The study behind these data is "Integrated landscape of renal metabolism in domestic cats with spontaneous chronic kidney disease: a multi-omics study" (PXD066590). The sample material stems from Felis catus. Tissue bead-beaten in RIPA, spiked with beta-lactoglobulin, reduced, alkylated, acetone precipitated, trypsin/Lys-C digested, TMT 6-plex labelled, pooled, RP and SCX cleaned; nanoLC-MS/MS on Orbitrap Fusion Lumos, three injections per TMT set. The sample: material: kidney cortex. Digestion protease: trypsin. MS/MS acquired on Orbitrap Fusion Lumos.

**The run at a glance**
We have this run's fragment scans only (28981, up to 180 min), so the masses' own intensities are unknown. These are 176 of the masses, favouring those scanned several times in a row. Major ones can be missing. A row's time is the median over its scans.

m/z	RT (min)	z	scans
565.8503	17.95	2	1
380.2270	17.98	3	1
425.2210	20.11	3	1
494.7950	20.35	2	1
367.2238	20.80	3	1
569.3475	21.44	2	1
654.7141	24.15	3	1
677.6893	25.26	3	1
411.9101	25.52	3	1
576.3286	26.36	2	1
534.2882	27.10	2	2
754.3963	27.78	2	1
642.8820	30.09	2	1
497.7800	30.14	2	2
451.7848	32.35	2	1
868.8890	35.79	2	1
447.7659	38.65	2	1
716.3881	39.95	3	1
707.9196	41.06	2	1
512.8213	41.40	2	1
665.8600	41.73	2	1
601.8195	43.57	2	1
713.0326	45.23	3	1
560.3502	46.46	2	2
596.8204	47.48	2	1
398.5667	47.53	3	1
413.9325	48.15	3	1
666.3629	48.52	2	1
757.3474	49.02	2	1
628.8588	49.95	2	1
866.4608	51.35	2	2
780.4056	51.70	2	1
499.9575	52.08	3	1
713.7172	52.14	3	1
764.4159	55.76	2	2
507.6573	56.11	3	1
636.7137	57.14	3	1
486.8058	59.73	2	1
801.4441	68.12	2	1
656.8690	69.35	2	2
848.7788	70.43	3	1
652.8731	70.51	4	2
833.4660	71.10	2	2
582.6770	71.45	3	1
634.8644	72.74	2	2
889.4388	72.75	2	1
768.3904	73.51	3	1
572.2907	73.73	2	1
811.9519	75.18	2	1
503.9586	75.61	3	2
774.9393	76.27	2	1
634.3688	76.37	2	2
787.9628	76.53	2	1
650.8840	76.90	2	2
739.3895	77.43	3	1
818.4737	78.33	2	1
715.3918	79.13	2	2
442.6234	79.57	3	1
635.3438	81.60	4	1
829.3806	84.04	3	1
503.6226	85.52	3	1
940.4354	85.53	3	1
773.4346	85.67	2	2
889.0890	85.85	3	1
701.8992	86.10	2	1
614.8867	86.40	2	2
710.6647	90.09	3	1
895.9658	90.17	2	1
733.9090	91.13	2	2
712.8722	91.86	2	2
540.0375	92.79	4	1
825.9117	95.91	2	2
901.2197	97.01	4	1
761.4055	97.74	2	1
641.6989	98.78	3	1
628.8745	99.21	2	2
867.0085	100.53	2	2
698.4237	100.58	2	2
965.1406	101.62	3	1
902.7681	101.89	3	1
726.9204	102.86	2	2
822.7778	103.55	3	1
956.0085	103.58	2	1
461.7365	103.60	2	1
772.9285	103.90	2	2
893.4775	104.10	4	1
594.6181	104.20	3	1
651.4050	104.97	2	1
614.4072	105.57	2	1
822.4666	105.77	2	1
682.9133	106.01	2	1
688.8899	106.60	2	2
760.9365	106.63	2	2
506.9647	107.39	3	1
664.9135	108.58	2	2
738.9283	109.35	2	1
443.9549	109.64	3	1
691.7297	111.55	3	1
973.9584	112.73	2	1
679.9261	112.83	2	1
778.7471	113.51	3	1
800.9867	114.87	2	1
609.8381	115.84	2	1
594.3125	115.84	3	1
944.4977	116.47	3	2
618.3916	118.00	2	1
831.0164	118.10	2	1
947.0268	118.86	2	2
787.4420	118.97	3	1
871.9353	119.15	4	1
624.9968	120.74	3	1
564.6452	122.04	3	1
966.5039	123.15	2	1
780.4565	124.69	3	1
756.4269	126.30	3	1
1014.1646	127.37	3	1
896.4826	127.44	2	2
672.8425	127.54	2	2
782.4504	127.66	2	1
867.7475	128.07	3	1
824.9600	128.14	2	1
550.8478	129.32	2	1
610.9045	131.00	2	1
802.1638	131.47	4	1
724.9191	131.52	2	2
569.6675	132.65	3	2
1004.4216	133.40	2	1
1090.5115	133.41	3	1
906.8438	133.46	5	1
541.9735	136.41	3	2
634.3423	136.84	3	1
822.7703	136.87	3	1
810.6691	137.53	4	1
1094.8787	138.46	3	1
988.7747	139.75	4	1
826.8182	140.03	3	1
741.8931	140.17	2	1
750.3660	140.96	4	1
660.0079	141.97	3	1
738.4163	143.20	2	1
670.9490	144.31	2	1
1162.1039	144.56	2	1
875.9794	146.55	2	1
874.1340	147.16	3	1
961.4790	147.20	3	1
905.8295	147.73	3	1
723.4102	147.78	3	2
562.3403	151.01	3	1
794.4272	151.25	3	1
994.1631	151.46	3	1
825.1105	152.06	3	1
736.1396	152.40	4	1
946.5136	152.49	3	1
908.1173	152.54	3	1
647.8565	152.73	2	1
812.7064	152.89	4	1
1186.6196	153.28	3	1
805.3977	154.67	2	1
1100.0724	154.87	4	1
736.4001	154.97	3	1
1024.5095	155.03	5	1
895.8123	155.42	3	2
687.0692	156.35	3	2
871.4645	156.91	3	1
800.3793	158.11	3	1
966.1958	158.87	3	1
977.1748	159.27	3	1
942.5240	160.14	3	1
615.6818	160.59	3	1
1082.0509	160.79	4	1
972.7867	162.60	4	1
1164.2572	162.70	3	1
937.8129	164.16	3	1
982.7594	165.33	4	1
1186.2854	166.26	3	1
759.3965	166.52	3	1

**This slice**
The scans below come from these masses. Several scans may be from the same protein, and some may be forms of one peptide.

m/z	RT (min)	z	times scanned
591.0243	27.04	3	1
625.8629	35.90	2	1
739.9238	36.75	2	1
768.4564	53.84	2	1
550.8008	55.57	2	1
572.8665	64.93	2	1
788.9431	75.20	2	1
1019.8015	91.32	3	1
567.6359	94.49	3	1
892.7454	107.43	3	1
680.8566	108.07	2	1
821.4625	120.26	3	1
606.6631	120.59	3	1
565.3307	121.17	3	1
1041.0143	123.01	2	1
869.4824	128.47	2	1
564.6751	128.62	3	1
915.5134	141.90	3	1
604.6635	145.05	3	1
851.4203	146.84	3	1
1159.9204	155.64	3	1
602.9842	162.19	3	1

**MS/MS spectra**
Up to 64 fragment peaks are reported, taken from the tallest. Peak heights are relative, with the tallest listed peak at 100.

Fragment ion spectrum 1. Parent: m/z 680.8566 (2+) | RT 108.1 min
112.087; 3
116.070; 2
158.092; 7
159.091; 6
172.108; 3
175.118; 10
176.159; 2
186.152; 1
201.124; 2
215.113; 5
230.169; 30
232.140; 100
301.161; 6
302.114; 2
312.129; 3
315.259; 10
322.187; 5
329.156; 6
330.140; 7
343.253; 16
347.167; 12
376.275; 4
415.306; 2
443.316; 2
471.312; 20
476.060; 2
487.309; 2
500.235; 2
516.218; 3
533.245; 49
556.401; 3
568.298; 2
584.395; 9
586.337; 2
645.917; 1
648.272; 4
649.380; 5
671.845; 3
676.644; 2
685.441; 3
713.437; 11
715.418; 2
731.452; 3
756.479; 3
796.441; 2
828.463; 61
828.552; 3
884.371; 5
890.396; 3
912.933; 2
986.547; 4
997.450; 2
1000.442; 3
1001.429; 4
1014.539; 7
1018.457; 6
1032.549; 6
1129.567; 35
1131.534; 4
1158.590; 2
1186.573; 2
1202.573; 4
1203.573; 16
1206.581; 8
Fragment annotation: no ion series assigned
Proposed peptide: unassigned

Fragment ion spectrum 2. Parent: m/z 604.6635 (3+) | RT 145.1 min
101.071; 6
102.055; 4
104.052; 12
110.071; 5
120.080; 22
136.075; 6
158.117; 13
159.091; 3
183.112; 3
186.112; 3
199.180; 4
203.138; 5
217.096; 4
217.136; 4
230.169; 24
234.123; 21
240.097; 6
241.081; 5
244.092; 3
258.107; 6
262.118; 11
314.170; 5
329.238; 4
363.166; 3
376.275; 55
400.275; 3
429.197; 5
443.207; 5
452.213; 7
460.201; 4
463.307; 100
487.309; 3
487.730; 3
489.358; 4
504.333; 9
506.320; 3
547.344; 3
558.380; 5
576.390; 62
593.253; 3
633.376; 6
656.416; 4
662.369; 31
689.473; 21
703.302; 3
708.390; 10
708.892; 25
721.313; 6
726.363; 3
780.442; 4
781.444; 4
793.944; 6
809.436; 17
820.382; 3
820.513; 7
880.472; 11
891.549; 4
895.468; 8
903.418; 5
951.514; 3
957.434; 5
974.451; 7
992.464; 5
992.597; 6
Fragment annotation: 463.31 -> y2, 576.39 -> y3, 376.28 -> y1, 230.17 -> whole tag, 120.08 -> imm(F), 689.47 -> y4, 234.12 -> a2, 104.05 -> imm(M), 262.12 -> b2, 820.51 -> y5, 974.45 -> b9-18, 721.31 -> b6, 258.11 -> int EQ, 101.07 -> imm(Q), 240.10 -> int EQ-18, 992.60 -> y7, 992.46 -> b9, 903.42 -> b8-18, 558.38 -> y3-18, 102.06 -> imm(E), 891.55 -> y6, 460.20 -> int TTEQ, 820.38 -> b7, 363.17 -> b3, 593.25 -> b5, 703.30 -> b6-18
Proposed peptide: NFTTEQVTAMLLSK(+229.16) (confident)
From: Heat shock 70 kDa protein 4 (HSPA4, A0ABI7ZTF3)

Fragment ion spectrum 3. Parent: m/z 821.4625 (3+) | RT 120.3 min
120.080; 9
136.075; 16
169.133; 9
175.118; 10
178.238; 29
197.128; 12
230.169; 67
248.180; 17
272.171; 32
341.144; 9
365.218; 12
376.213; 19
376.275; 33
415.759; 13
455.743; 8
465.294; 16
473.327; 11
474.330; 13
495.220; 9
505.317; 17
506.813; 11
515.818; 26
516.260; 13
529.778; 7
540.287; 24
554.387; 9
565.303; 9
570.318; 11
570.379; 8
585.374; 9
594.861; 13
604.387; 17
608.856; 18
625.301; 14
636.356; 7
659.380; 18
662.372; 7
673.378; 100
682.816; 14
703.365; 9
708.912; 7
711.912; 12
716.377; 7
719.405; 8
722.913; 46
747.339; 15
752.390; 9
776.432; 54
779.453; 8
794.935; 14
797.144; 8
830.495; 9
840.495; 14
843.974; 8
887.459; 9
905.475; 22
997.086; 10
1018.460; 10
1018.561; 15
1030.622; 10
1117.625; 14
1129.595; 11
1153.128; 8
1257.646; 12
Fragment annotation: 673.38 -> b7^2, 230.17 -> whole tag, 776.43 -> y5, 722.91 -> b8^2, 376.28 -> y1, 515.82 -> b5^2, 905.48 -> y6, 608.86 -> b6^2, 505.32 -> y2, 604.39 -> y3, 465.29 -> b4^2, 1018.56 -> y7, 1117.63 -> y8, 415.76 -> b3^2, 506.81 -> b5-18^2, 1030.62 -> b5, 887.46 -> y6-18, 719.41 -> y4, 843.97 -> b10^2, 779.45 -> b9^2
Proposed peptide: (+229.16)-NK(+229.16)EVTWEVLEGDVEK(+229.16) (confident)
From: Small RNA binding exonuclease protection factor La (SSB, A0ABI7ZJN1)

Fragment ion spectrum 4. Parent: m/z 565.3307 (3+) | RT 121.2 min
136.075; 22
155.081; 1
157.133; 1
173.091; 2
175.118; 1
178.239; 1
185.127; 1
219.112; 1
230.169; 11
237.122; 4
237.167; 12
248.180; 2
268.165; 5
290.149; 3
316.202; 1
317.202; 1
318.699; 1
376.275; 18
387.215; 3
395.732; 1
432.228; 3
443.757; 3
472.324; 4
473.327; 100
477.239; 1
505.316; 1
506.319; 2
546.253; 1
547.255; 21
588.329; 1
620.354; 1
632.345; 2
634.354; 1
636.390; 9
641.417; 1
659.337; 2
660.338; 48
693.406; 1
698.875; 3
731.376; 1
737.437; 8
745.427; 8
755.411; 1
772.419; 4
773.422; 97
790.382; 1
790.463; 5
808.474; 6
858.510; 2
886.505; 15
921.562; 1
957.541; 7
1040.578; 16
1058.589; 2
Fragment annotation: 473.33 -> y2, 773.42 -> b5, 660.34 -> b4, 136.08 -> imm(Y), 547.26 -> b3, 376.28 -> y1, 1040.58 -> b8-18, 886.51 -> b6, 237.17 -> y2^2, 230.17 -> whole tag, 636.39 -> y3, 745.43 -> a5, 737.44 -> y4, 957.54 -> b7, 808.47 -> y5, 790.46 -> y5-18, 432.23 -> b2, 1058.59 -> b8, 173.09 -> int AT, 858.51 -> a6, 632.35 -> a4, 155.08 -> int AT-18, 185.13 -> int IA, 318.70 -> y3^2, 317.20 -> b1, 157.13 -> int IA-28, 395.73 -> y5-18^2, 755.41 -> b5-18, 921.56 -> y6
Proposed peptide: (+229.16)-SDDLLIATYPK(+229.16) (confident)
From: Sulfotransferase (SULT1C4, A0ABI7VZS8)

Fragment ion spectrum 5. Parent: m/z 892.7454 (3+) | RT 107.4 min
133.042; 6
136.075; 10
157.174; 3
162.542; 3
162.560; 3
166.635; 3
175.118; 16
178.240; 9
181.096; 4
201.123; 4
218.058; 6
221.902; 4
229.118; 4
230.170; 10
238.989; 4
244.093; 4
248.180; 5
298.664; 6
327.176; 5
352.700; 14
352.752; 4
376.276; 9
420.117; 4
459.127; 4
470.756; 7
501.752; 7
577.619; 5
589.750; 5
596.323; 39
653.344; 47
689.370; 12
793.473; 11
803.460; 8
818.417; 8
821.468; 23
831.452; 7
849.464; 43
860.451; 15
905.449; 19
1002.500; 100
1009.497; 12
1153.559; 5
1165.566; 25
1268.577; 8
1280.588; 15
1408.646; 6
Fragment annotation: 1002.50 -> y8, 653.34 -> b5, 849.46 -> b7, 596.32 -> b4, 1165.57 -> y9, 821.47 -> a7, 905.45 -> y7, 175.12 -> y1, 1280.59 -> y10, 1009.50 -> b8, 689.37 -> y5, 136.08 -> imm(Y), 230.17 -> whole tag, 1268.58 -> b11, 818.42 -> y6, 501.75 -> y8^2, 831.45 -> b7-18, 218.06 -> int C(+57.02)G, 1408.65 -> y12, 133.04 -> imm(C(cam)), 244.09 -> int DGA, 420.12 -> int C(+57.02)GSD
Proposed peptide: (+229.16)-GPPDGPVC(+57.02)GSDGADYPSEC(+57.02)QLLR (confident)
From: Agrin (AGRN, A0ABI7YBZ4)

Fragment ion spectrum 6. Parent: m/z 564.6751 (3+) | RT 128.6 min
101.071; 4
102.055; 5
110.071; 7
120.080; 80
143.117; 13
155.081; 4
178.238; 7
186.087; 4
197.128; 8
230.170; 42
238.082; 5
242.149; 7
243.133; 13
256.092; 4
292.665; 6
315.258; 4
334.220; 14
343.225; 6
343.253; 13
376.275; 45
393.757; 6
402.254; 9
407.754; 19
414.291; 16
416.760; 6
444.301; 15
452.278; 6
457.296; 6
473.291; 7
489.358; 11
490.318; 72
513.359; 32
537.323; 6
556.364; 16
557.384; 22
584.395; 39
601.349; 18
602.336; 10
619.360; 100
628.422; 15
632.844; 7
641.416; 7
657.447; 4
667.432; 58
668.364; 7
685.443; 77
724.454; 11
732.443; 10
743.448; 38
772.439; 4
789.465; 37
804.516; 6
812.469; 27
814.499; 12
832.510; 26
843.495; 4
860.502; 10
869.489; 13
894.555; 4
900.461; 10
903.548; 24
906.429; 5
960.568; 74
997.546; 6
Fragment annotation: 619.36 -> y3, 120.08 -> imm(F), 685.44 -> b5, 960.57 -> b8, 490.32 -> y2, 667.43 -> b5-18, 376.28 -> y1, 230.17 -> whole tag, 584.40 -> b4, 789.47 -> y5, 513.36 -> b3, 832.51 -> b6, 903.55 -> b7, 601.35 -> y3-18, 414.29 -> b2, 343.25 -> b1, 243.13 -> int IE, 814.50 -> b6-18, 732.44 -> y4, 602.34 -> y3-17, 860.50 -> y6, 473.29 -> y2-17, 242.15 -> int AVA, 804.52 -> a6, 102.06 -> imm(E), 315.26 -> a1, 772.44 -> y5-17, 657.45 -> a5
Proposed peptide: (+229.16)-LAVATFAGIENK(+229.16) (confident)
From: EF-hand domain-containing protein (SLC25A13, A0ABI7WB65)

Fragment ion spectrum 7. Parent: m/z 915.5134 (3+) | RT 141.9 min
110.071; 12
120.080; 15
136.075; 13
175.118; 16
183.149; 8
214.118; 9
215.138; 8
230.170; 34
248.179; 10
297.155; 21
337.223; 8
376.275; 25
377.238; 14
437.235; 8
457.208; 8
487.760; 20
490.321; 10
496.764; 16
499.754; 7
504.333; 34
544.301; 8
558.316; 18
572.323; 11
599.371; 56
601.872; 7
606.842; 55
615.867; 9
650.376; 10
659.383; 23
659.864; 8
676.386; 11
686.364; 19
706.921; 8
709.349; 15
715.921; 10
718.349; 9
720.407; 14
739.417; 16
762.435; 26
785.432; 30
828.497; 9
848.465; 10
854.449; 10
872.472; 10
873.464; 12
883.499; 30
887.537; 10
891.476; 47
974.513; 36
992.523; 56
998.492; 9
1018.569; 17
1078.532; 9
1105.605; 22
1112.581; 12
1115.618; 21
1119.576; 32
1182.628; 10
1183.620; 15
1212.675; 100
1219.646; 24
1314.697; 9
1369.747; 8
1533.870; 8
Fragment annotation: 1212.68 -> y9, 599.37 -> b4, 992.52 -> b7, 606.84 -> y9^2, 891.48 -> b6, 974.51 -> b7-18, 504.33 -> y2, 230.17 -> whole tag, 762.44 -> b5, 376.28 -> y1, 1219.65 -> b9, 1105.61 -> b8, 1115.62 -> y8, 558.32 -> y8^2, 1018.57 -> y7, 720.41 -> y4, 136.08 -> imm(Y), 873.46 -> b6-18, 848.47 -> y5, 214.12 -> int NV, 215.14 -> int TI
Proposed peptide: (+229.16)-AQGLYETINVTIPPGIQTDQK(+229.16) (confident)
From: DnaJ heat shock protein family (Hsp40) member A3 (DNAJA3, A0ABI7WH61)

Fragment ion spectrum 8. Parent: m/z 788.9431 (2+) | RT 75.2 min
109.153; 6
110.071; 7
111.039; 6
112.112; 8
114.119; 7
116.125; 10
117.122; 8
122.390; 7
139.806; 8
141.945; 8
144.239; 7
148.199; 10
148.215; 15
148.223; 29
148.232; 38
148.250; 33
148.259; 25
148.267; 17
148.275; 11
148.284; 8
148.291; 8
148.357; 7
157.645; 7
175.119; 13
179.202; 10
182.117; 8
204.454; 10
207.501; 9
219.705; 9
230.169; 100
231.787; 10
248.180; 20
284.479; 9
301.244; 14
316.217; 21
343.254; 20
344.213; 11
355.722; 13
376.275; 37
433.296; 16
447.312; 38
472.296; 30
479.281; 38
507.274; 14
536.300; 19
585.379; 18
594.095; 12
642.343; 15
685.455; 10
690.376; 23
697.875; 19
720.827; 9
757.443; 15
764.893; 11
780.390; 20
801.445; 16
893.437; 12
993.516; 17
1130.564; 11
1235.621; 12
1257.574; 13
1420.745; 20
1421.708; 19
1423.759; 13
Fragment annotation: 230.17 -> whole tag, 447.31 -> y2, 376.28 -> y1, 472.30 -> b2, 343.25 -> b1, 585.38 -> b3, 893.44 -> y6, 1130.56 -> b8
Proposed peptide: (+229.16)-IEIVGNC(+57.02)DAK(+229.16) (confident)
From: asparagine--tRNA ligase (NARS2, A0ABI8AEM0)

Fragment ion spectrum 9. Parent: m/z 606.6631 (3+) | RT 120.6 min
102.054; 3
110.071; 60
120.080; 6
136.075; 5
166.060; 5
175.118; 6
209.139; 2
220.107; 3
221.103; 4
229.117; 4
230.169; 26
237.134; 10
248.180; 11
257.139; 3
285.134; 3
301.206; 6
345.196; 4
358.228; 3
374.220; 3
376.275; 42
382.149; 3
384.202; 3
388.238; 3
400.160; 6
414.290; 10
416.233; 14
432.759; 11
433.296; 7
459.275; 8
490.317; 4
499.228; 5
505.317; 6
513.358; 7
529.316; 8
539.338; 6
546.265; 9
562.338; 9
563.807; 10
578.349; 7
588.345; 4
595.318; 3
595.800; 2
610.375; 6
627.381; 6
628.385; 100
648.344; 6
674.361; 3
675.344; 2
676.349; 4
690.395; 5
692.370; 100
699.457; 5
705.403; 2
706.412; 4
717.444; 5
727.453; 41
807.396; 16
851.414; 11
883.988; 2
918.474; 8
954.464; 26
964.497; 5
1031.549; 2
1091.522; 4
Fragment annotation: 692.37 -> y6, 628.39 -> b4, 110.07 -> imm(H), 727.45 -> b5, 954.46 -> y8, 230.17 -> whole tag, 807.40 -> y7, 432.76 -> b6^2, 237.13 -> int VH, 563.81 -> b8^2, 414.29 -> b2, 546.27 -> y9^2, 513.36 -> b3, 301.21 -> b1, 400.16 -> int HFD, 610.38 -> b4-18, 175.12 -> y1, 120.08 -> imm(F), 699.46 -> a5, 499.23 -> int DVHF, 1091.52 -> y9, 285.13 -> int HF, 257.14 -> int HF-28, 674.36 -> y6-18, 384.20 -> int VHF, 595.32 -> y5, 595.80 -> y10^2, 209.14 -> int VH-28, 675.34 -> y6-17
Proposed peptide: (+229.16)-AIVDVHFDPATTFR (confident)
From: Agrin (AGRN, A0ABI7YBZ4)

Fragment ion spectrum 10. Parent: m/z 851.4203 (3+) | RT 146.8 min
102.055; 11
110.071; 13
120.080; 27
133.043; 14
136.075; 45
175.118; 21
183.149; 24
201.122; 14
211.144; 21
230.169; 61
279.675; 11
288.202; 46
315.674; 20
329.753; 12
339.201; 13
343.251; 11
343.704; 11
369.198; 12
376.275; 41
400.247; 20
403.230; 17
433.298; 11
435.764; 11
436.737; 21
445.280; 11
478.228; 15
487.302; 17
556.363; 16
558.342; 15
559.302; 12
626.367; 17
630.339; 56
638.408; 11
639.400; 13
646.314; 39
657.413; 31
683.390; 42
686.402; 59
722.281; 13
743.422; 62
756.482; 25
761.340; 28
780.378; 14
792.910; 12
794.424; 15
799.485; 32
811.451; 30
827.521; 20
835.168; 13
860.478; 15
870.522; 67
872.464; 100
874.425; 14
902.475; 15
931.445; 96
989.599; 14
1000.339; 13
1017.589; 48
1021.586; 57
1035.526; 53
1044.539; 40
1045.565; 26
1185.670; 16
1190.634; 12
Fragment annotation: 872.46 -> b6, 931.45 -> y8, 743.42 -> b5, 230.17 -> whole tag, 630.34 -> b4, 1035.53 -> b7, 288.20 -> y2, 136.08 -> imm(Y), 646.31 -> y5, 761.34 -> y6, 175.12 -> y1, 403.23 -> y3, 133.04 -> imm(C(cam)), 874.43 -> y7, 559.30 -> b3, 102.06 -> imm(E)
Proposed peptide: (+229.16)-SNQALEYC(+57.02)AELLGLDQDDLR (confident)
From: Unconventional myosin-VI (MYO6, A0ABI7XDY8)
Further peaks fit a co-eluting peptide: (+229.16)-LVNTVAGC(+57.02)ADDALAGLVAC(+57.02)NPNLHLLQGHR, charge 4, m/z 850.45; its peaks: 369.20 -> y3, 556.36 -> b3, 657.41 -> b4, 756.48 -> b5, 827.52 -> b6, 860.48 -> y7

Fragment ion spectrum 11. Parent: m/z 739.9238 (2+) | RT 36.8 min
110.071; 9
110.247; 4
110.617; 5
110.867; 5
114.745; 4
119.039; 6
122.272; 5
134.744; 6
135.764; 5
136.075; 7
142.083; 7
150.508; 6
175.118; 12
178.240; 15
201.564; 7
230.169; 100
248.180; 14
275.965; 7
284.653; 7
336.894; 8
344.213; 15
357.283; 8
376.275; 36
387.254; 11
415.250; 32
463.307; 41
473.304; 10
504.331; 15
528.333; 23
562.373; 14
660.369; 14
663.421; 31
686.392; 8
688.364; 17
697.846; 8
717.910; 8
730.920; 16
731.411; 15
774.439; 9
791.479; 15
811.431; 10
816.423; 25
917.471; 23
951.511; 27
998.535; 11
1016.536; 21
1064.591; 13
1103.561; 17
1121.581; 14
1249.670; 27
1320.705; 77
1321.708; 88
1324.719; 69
Fragment annotation: 230.17 -> whole tag, 463.31 -> y2, 376.28 -> y1, 415.25 -> b3, 663.42 -> y4, 951.51 -> y6, 816.42 -> b6, 528.33 -> b4, 917.47 -> b7, 1016.54 -> b8, 688.36 -> b5, 1103.56 -> b9, 730.92 -> p-18^2, 344.21 -> b2, 731.41 -> p-17^2, 791.48 -> y5, 562.37 -> y3, 660.37 -> a5, 1064.59 -> y7, 998.54 -> b8-18, 387.25 -> a3
Proposed peptide: (+229.16)-GGALC(+57.02)QTVSK(+229.16) (confident)
From: Agrin (AGRN, A0ABI7YBZ4)

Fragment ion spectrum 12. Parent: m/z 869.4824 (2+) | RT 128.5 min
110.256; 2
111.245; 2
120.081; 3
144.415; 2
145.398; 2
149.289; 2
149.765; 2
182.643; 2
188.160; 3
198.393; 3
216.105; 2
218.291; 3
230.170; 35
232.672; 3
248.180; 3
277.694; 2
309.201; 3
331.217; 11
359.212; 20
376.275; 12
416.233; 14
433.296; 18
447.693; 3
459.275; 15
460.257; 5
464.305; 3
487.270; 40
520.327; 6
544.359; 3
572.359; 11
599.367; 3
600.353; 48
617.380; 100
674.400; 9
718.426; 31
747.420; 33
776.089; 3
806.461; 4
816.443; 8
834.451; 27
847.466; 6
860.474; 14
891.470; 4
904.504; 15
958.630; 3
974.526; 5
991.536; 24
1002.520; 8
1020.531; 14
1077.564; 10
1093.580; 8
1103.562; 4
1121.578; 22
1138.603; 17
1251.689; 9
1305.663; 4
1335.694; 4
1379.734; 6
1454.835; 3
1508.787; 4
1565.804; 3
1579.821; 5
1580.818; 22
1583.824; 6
Fragment annotation: 617.38 -> y4, 600.35 -> b4, 487.27 -> b3, 230.17 -> whole tag, 747.42 -> b5, 718.43 -> y5, 834.45 -> b6, 991.54 -> y7, 1121.58 -> b8, 359.21 -> b1, 433.30 -> y2, 1138.60 -> y8, 459.28 -> a3, 904.50 -> y6, 1020.53 -> b7, 416.23 -> b2, 860.47 -> p-18^2, 376.28 -> y1, 331.22 -> a1, 572.36 -> a4, 1251.69 -> y9, 1002.52 -> b7-18, 1093.58 -> a8, 816.44 -> b6-18, 1379.73 -> y11, 520.33 -> y3, 806.46 -> a6, 1103.56 -> b8-18, 1305.66 -> b10, 599.37 -> y4-18, 120.08 -> imm(F)
Proposed peptide: (+229.16)-EGALFSWTPSGK(+229.16) (confident)
From: IgA constant region (A0A291NGR8)

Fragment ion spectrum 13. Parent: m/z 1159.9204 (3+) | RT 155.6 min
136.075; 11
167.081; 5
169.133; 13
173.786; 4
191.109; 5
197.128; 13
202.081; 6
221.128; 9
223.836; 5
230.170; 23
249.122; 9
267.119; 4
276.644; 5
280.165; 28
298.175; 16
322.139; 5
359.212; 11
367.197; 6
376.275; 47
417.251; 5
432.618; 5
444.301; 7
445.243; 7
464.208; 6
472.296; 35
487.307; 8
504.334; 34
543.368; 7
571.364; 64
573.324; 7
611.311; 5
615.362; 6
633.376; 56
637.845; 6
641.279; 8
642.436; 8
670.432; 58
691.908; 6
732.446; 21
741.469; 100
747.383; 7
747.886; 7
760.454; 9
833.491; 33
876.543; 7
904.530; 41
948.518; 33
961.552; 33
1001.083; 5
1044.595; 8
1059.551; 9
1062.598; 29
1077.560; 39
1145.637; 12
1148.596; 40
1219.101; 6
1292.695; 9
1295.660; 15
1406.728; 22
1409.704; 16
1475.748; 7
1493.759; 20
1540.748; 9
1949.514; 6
Fragment annotation: 741.47 -> b5, 571.36 -> b3, 670.43 -> b4, 633.38 -> y3, 376.28 -> y1, 904.53 -> b6, 1148.60 -> y8, 1077.56 -> y7, 472.30 -> b2, 504.33 -> y2, 833.49 -> y5, 961.55 -> b7, 948.52 -> y6, 1062.60 -> b8, 280.17 -> int PVT-18, 230.17 -> whole tag, 1406.73 -> b11, 732.45 -> y4, 1493.76 -> b12, 1409.70 -> y10, 298.18 -> int PVT, 1295.66 -> y9, 169.13 -> int PV-28, 197.13 -> int PV, 1145.64 -> b9-18, 136.08 -> imm(Y), 359.21 -> b1, 1059.55 -> y7-18, 221.13 -> int TF-28, 249.12 -> int TF, 1292.70 -> b10, 1540.75 -> y11, 642.44 -> a4, 487.31 -> y2-17, 1044.60 -> b8-18, 444.30 -> a2, 543.37 -> a3, 1475.75 -> b12-18, 445.24 -> int PVTF, 876.54 -> a6, 202.08 -> int NS, 615.36 -> y3-18, 322.14 -> int YGT, 417.25 -> y5^2
Proposed peptide: (+229.16)-ELVVAYGTTENSPVTFMNFAEDTVEQK(+229.16) (confident)
From: Medium-chain acyl-CoA ligase ACSF2, mitochondrial (ACSF2, A0ABI8ACU1)

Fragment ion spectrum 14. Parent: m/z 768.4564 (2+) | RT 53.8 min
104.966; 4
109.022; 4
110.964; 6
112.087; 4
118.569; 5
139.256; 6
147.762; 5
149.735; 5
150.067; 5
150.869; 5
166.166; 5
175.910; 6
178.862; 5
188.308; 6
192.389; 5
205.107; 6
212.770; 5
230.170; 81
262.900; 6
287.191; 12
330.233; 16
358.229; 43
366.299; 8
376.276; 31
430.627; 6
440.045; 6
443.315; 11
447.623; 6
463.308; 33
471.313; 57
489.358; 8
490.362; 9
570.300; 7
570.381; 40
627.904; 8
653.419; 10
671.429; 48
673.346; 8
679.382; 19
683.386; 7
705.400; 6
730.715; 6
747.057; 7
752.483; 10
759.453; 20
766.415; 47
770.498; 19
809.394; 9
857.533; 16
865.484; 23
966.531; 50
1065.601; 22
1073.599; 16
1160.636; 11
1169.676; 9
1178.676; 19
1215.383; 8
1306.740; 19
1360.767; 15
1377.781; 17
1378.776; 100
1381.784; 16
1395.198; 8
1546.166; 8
Fragment annotation: 230.17 -> whole tag, 471.31 -> b3, 966.53 -> y7, 671.43 -> b5, 766.42 -> y5, 358.23 -> b2, 570.38 -> b4, 463.31 -> y2, 376.28 -> y1, 865.48 -> y6, 1065.60 -> y8, 759.45 -> p-18^2, 770.50 -> b6, 1178.68 -> y9, 679.38 -> y4, 330.23 -> a2, 857.53 -> b7, 1073.60 -> b9, 287.19 -> b1, 443.32 -> a3, 1160.64 -> b10, 752.48 -> b6-18, 653.42 -> b5-18
Proposed peptide: (+229.16)-GALVTVSSESK(+229.16) (confident)
From: IgA constant region (A0A291NGR8)

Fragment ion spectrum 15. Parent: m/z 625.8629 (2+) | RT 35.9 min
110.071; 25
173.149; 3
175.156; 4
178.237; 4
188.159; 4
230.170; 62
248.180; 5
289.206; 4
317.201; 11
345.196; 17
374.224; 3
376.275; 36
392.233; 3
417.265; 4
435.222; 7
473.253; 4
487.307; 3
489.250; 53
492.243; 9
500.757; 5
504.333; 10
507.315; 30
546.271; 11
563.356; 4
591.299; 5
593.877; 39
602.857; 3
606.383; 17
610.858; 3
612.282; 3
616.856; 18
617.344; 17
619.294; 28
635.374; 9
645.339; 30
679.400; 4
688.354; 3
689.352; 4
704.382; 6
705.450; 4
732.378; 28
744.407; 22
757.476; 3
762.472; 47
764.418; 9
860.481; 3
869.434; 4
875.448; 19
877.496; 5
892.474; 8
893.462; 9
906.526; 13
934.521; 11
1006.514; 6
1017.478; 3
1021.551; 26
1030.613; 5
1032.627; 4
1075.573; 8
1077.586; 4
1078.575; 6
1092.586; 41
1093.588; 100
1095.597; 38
Fragment annotation: 230.17 -> whole tag, 489.25 -> b3, 762.47 -> y5, 376.28 -> y1, 507.32 -> y2, 645.34 -> b5, 744.41 -> b6, 875.45 -> b7, 616.86 -> p-18^2, 606.38 -> y3, 617.34 -> p-17^2, 546.27 -> b4, 934.52 -> y7, 317.20 -> b1, 877.50 -> y6, 705.45 -> y4, 289.21 -> a1, 374.22 -> b2, 860.48 -> y6-17
Proposed peptide: (+229.16)-SGDGVVMK(+229.16) (confident)
From: N-acylglucosamine 2-epimerase (RENBP, A0ABI7VT83)

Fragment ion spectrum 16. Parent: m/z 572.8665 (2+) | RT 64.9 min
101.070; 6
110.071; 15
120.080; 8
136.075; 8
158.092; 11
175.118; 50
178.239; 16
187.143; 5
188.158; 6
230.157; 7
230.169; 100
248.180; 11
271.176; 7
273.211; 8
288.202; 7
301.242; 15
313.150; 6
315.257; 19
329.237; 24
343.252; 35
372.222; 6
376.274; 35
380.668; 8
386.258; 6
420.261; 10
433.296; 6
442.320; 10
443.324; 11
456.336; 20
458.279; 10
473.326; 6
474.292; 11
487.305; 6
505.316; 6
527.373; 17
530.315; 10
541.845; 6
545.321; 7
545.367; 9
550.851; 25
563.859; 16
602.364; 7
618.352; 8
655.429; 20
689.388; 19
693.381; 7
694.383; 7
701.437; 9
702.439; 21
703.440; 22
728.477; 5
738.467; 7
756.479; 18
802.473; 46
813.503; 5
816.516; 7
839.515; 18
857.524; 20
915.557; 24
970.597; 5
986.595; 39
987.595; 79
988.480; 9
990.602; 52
Fragment annotation: 230.17 -> whole tag, 175.12 -> y1, 802.47 -> y7, 343.25 -> b1, 857.52 -> b6, 655.43 -> b4, 456.34 -> b2, 689.39 -> y6, 315.26 -> a1, 756.48 -> b5, 839.52 -> b6-18, 527.37 -> b3, 563.86 -> p-18^2, 158.09 -> y1-17, 618.35 -> y5, 271.18 -> y2-17, 288.20 -> y2, 738.47 -> b5-18, 372.22 -> y3-17, 101.07 -> imm(Q), 970.60 -> b7
Proposed peptide: (+229.16)-LLAQTTLR (confident)
From: Band 7 domain-containing protein (STOM, A0ABI7WYG0)

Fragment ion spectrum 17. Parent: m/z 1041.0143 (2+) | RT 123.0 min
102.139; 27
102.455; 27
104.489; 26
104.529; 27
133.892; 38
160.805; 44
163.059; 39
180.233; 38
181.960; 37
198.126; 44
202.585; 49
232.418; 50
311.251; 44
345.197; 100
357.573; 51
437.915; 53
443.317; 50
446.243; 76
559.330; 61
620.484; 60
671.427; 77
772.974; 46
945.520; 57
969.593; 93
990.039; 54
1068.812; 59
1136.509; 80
Fragment annotation: 345.20 -> b1, 1136.51 -> b8, 446.24 -> b2, 559.33 -> b3, 945.52 -> y8
Proposed peptide: (+229.16)-DTINTSC(+57.02)DIELLAAC(+57.02)R (probable)
From: Unconventional myosin-VI (MYO6, A0ABI7XDY8)

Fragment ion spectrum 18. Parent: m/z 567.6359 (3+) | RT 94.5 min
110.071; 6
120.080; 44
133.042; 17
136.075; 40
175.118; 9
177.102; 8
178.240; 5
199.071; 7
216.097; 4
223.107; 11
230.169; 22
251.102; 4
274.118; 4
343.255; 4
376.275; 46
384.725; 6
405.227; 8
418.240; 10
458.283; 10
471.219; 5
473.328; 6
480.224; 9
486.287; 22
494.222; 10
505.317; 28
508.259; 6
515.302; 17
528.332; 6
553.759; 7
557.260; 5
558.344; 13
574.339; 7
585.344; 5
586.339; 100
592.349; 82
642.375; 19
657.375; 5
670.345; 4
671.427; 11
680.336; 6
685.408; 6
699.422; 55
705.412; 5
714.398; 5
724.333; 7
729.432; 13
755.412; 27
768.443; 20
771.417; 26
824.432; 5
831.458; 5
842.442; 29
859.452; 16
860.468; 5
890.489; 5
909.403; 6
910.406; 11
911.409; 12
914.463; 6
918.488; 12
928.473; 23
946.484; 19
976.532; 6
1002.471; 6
Fragment annotation: 586.34 -> b4, 592.35 -> y3, 699.42 -> b5, 376.28 -> y1, 136.08 -> imm(Y), 842.44 -> y5, 505.32 -> y2, 755.41 -> y4, 928.47 -> b7-18, 230.17 -> whole tag, 946.48 -> b7, 133.04 -> imm(C(cam)), 515.30 -> b3, 859.45 -> b6, 558.34 -> a4, 918.49 -> a7, 223.11 -> int SY-28, 671.43 -> a5, 458.28 -> b2, 574.34 -> y3-18, 1002.47 -> y6, 831.46 -> a6, 824.43 -> y5-18, 343.26 -> b1, 251.10 -> int SY
Proposed peptide: (+229.16)-LDGALC(+57.02)SYSEK(+229.16) (confident)
From: Uridine phosphorylase 1 (UPP1, A0ABI7XSI2)

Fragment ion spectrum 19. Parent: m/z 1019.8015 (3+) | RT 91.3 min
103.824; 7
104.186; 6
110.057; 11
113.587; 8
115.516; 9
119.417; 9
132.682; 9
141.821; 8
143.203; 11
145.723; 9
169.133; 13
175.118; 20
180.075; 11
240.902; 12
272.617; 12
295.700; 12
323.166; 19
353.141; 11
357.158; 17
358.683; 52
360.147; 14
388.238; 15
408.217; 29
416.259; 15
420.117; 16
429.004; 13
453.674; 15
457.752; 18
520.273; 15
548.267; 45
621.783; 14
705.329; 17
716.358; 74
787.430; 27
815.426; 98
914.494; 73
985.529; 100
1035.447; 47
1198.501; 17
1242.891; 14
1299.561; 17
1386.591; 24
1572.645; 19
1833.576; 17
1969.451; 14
Fragment annotation: 985.53 -> b8, 815.43 -> b6, 716.36 -> b5, 914.49 -> b7, 1035.45 -> y8, 548.27 -> b3, 787.43 -> a6, 1386.59 -> y11, 175.12 -> y1, 1572.65 -> y13, 705.33 -> y5, 357.16 -> int PVC(+57.02), 1299.56 -> y10, 1198.50 -> y9, 420.12 -> int C(+57.02)GSD, 416.26 -> y3, 388.24 -> b2, 520.27 -> a3
Proposed peptide: (+229.16)-SAC(+57.02)PAVVAPVC(+57.02)GSDASTYSNEC(+57.02)ELQR (confident)
From: Agrin (AGRN, A0ABI7YBZ4)

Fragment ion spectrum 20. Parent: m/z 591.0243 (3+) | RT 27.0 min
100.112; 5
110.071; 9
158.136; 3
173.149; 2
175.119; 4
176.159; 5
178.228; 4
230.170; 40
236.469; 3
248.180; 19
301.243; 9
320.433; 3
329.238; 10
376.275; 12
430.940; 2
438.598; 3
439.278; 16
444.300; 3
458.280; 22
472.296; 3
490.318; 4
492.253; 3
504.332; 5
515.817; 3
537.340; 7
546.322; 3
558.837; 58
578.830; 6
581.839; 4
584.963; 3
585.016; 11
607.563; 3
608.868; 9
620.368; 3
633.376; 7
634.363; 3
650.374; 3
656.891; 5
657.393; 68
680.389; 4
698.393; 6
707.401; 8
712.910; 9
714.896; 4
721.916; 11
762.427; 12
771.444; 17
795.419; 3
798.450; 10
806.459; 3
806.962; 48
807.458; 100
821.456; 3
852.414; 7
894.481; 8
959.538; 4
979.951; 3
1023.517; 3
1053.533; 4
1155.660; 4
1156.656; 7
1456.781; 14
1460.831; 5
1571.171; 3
Fragment annotation: 657.39 -> y7^2, 230.17 -> whole tag, 458.28 -> b2, 376.28 -> y1, 585.02 -> p-18^3, 721.92 -> y8^2, 329.24 -> b1, 301.24 -> a1, 608.87 -> y6^2, 712.91 -> y8-18^2, 633.38 -> y3, 698.39 -> b8^2, 504.33 -> y2, 634.36 -> b7^2, 438.60 -> y7^3
Proposed peptide: (+229.16)-VEPPK(+229.16)EEQK(+229.16) (confident)
From: Heat shock 70 kDa protein 4 (HSPA4, A0ABI7ZTF3)

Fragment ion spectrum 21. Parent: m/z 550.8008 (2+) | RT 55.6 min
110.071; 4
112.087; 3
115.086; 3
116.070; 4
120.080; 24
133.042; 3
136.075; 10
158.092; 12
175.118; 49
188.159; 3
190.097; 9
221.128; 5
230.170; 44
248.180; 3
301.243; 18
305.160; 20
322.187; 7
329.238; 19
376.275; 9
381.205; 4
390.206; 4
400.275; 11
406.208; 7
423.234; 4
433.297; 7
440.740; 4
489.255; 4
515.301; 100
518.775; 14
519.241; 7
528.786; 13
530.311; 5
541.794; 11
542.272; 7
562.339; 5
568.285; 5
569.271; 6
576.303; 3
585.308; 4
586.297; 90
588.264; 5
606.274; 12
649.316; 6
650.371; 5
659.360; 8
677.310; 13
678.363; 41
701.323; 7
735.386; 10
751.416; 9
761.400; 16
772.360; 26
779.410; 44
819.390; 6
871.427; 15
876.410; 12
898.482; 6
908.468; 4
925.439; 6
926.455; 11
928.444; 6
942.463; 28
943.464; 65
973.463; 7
Fragment annotation: 515.30 -> b3, 586.30 -> y4, 175.12 -> y1, 779.41 -> b5, 230.17 -> whole tag, 678.36 -> b4, 772.36 -> y6, 120.08 -> imm(F), 305.16 -> y2-17, 329.24 -> b1, 301.24 -> a1, 761.40 -> b5-18, 158.09 -> y1-17, 541.79 -> p-18^2, 400.28 -> b2, 136.08 -> imm(Y), 751.42 -> a5, 322.19 -> y2, 406.21 -> y3-17, 701.32 -> y5, 569.27 -> y4-17, 650.37 -> a4, 568.29 -> y4-18, 423.23 -> y3, 908.47 -> b6-18, 112.09 -> imm(R-17)
Proposed peptide: (+229.16)-VADYTFR (confident)
From: N-acylglucosamine 2-epimerase (RENBP, A0ABI7VT83)

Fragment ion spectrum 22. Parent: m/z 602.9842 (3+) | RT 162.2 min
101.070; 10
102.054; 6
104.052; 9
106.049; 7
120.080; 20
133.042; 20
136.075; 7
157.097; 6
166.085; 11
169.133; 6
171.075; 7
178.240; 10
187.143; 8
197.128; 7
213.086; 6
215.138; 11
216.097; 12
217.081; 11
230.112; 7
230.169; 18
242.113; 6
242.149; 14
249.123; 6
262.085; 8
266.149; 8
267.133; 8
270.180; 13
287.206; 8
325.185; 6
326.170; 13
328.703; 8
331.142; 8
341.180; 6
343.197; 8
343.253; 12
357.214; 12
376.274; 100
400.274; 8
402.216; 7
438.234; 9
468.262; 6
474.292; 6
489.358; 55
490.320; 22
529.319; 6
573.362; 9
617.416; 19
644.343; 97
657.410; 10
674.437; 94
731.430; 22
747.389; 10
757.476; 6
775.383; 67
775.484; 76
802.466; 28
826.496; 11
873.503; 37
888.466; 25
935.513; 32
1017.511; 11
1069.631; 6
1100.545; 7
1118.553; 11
Fragment annotation: 644.34 -> b4, 775.38 -> b5, 888.47 -> b6, 230.17 -> whole tag, 216.10 -> y2-18, 217.08 -> y2-17, 1017.51 -> b7, 1118.55 -> b8, 101.07 -> imm(Q), 747.39 -> a5, 104.05 -> imm(M), 400.27 -> b2, 343.20 -> int TLQ, 106.05 -> y1, 1100.55 -> b8-18, 529.32 -> b3, 102.05 -> imm(E), 325.19 -> int TLQ-18
Proposed peptide: (+229.16)-AVEDMLETLQITQS (confident)
From: ER membrane protein complex subunit 2 (EMC2, A0ABI7WE82)

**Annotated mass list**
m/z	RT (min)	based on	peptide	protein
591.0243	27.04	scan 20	(+229.16)-VEPPK(+229.16)EEQK(+229.16)	HSPA4
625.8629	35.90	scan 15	(+229.16)-SGDGVVMK(+229.16)	RENBP
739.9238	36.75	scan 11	(+229.16)-GGALC(+57.02)QTVSK(+229.16)	AGRN
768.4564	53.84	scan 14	(+229.16)-GALVTVSSESK(+229.16)	IgA constant region (A0A291NGR8)
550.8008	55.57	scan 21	(+229.16)-VADYTFR	RENBP
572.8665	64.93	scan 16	(+229.16)-LLAQTTLR	STOM
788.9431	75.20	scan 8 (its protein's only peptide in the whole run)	(+229.16)-IEIVGNC(+57.02)DAK(+229.16)	NARS2 (rests on one peptide)
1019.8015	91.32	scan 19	(+229.16)-SAC(+57.02)PAVVAPVC(+57.02)GSDASTYSNEC(+57.02)ELQR	AGRN
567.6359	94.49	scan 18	(+229.16)-LDGALC(+57.02)SYSEK(+229.16)	UPP1
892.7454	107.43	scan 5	(+229.16)-GPPDGPVC(+57.02)GSDGADYPSEC(+57.02)QLLR	AGRN
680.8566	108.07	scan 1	not assigned	-
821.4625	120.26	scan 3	(+229.16)-NK(+229.16)EVTWEVLEGDVEK(+229.16)	SSB
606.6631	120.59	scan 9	(+229.16)-AIVDVHFDPATTFR	AGRN
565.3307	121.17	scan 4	(+229.16)-SDDLLIATYPK(+229.16)	SULT1C4
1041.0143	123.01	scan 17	(+229.16)-DTINTSC(+57.02)DIELLAAC(+57.02)R	MYO6
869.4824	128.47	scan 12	(+229.16)-EGALFSWTPSGK(+229.16)	IgA constant region (A0A291NGR8)
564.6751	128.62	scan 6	(+229.16)-LAVATFAGIENK(+229.16)	SLC25A13
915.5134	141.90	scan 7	(+229.16)-AQGLYETINVTIPPGIQTDQK(+229.16)	DNAJA3
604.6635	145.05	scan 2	NFTTEQVTAMLLSK(+229.16)	HSPA4
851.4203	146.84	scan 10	(+229.16)-SNQALEYC(+57.02)AELLGLDQDDLR	MYO6
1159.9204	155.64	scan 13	(+229.16)-ELVVAYGTTENSPVTFMNFAEDTVEQK(+229.16)	ACSF2
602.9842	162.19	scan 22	(+229.16)-AVEDMLETLQITQS	EMC2

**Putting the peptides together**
- Scans 2 and 20: 2 peptides of Heat shock 70 kDa protein 4 (HSPA4, A0ABI7ZTF3). These scans cover residues 111-124 and 808-816 of its 858 residues.
- Scans 5, 9, 11 and 19: 4 peptides of Agrin (AGRN, A0ABI7YBZ4). These scans cover residues 95-120, 173-195, 1096-1109 and 1479-1488 of its 1919 residues.
- Scans 10 and 17: 2 peptides of Unconventional myosin-VI (MYO6, A0ABI7XDY8). These scans cover residues 368-387 and 1096-1111 of its 1294 residues.
- Scans 12 and 14: 2 peptides of IgA constant region (A0A291NGR8). These scans cover residues 34-44 and 187-198 of its 385 residues.
- Scans 15 and 21: 2 peptides of N-acylglucosamine 2-epimerase (RENBP, A0ABI7VT83). These scans cover residues 16-23 and 374-380 of its 572 residues.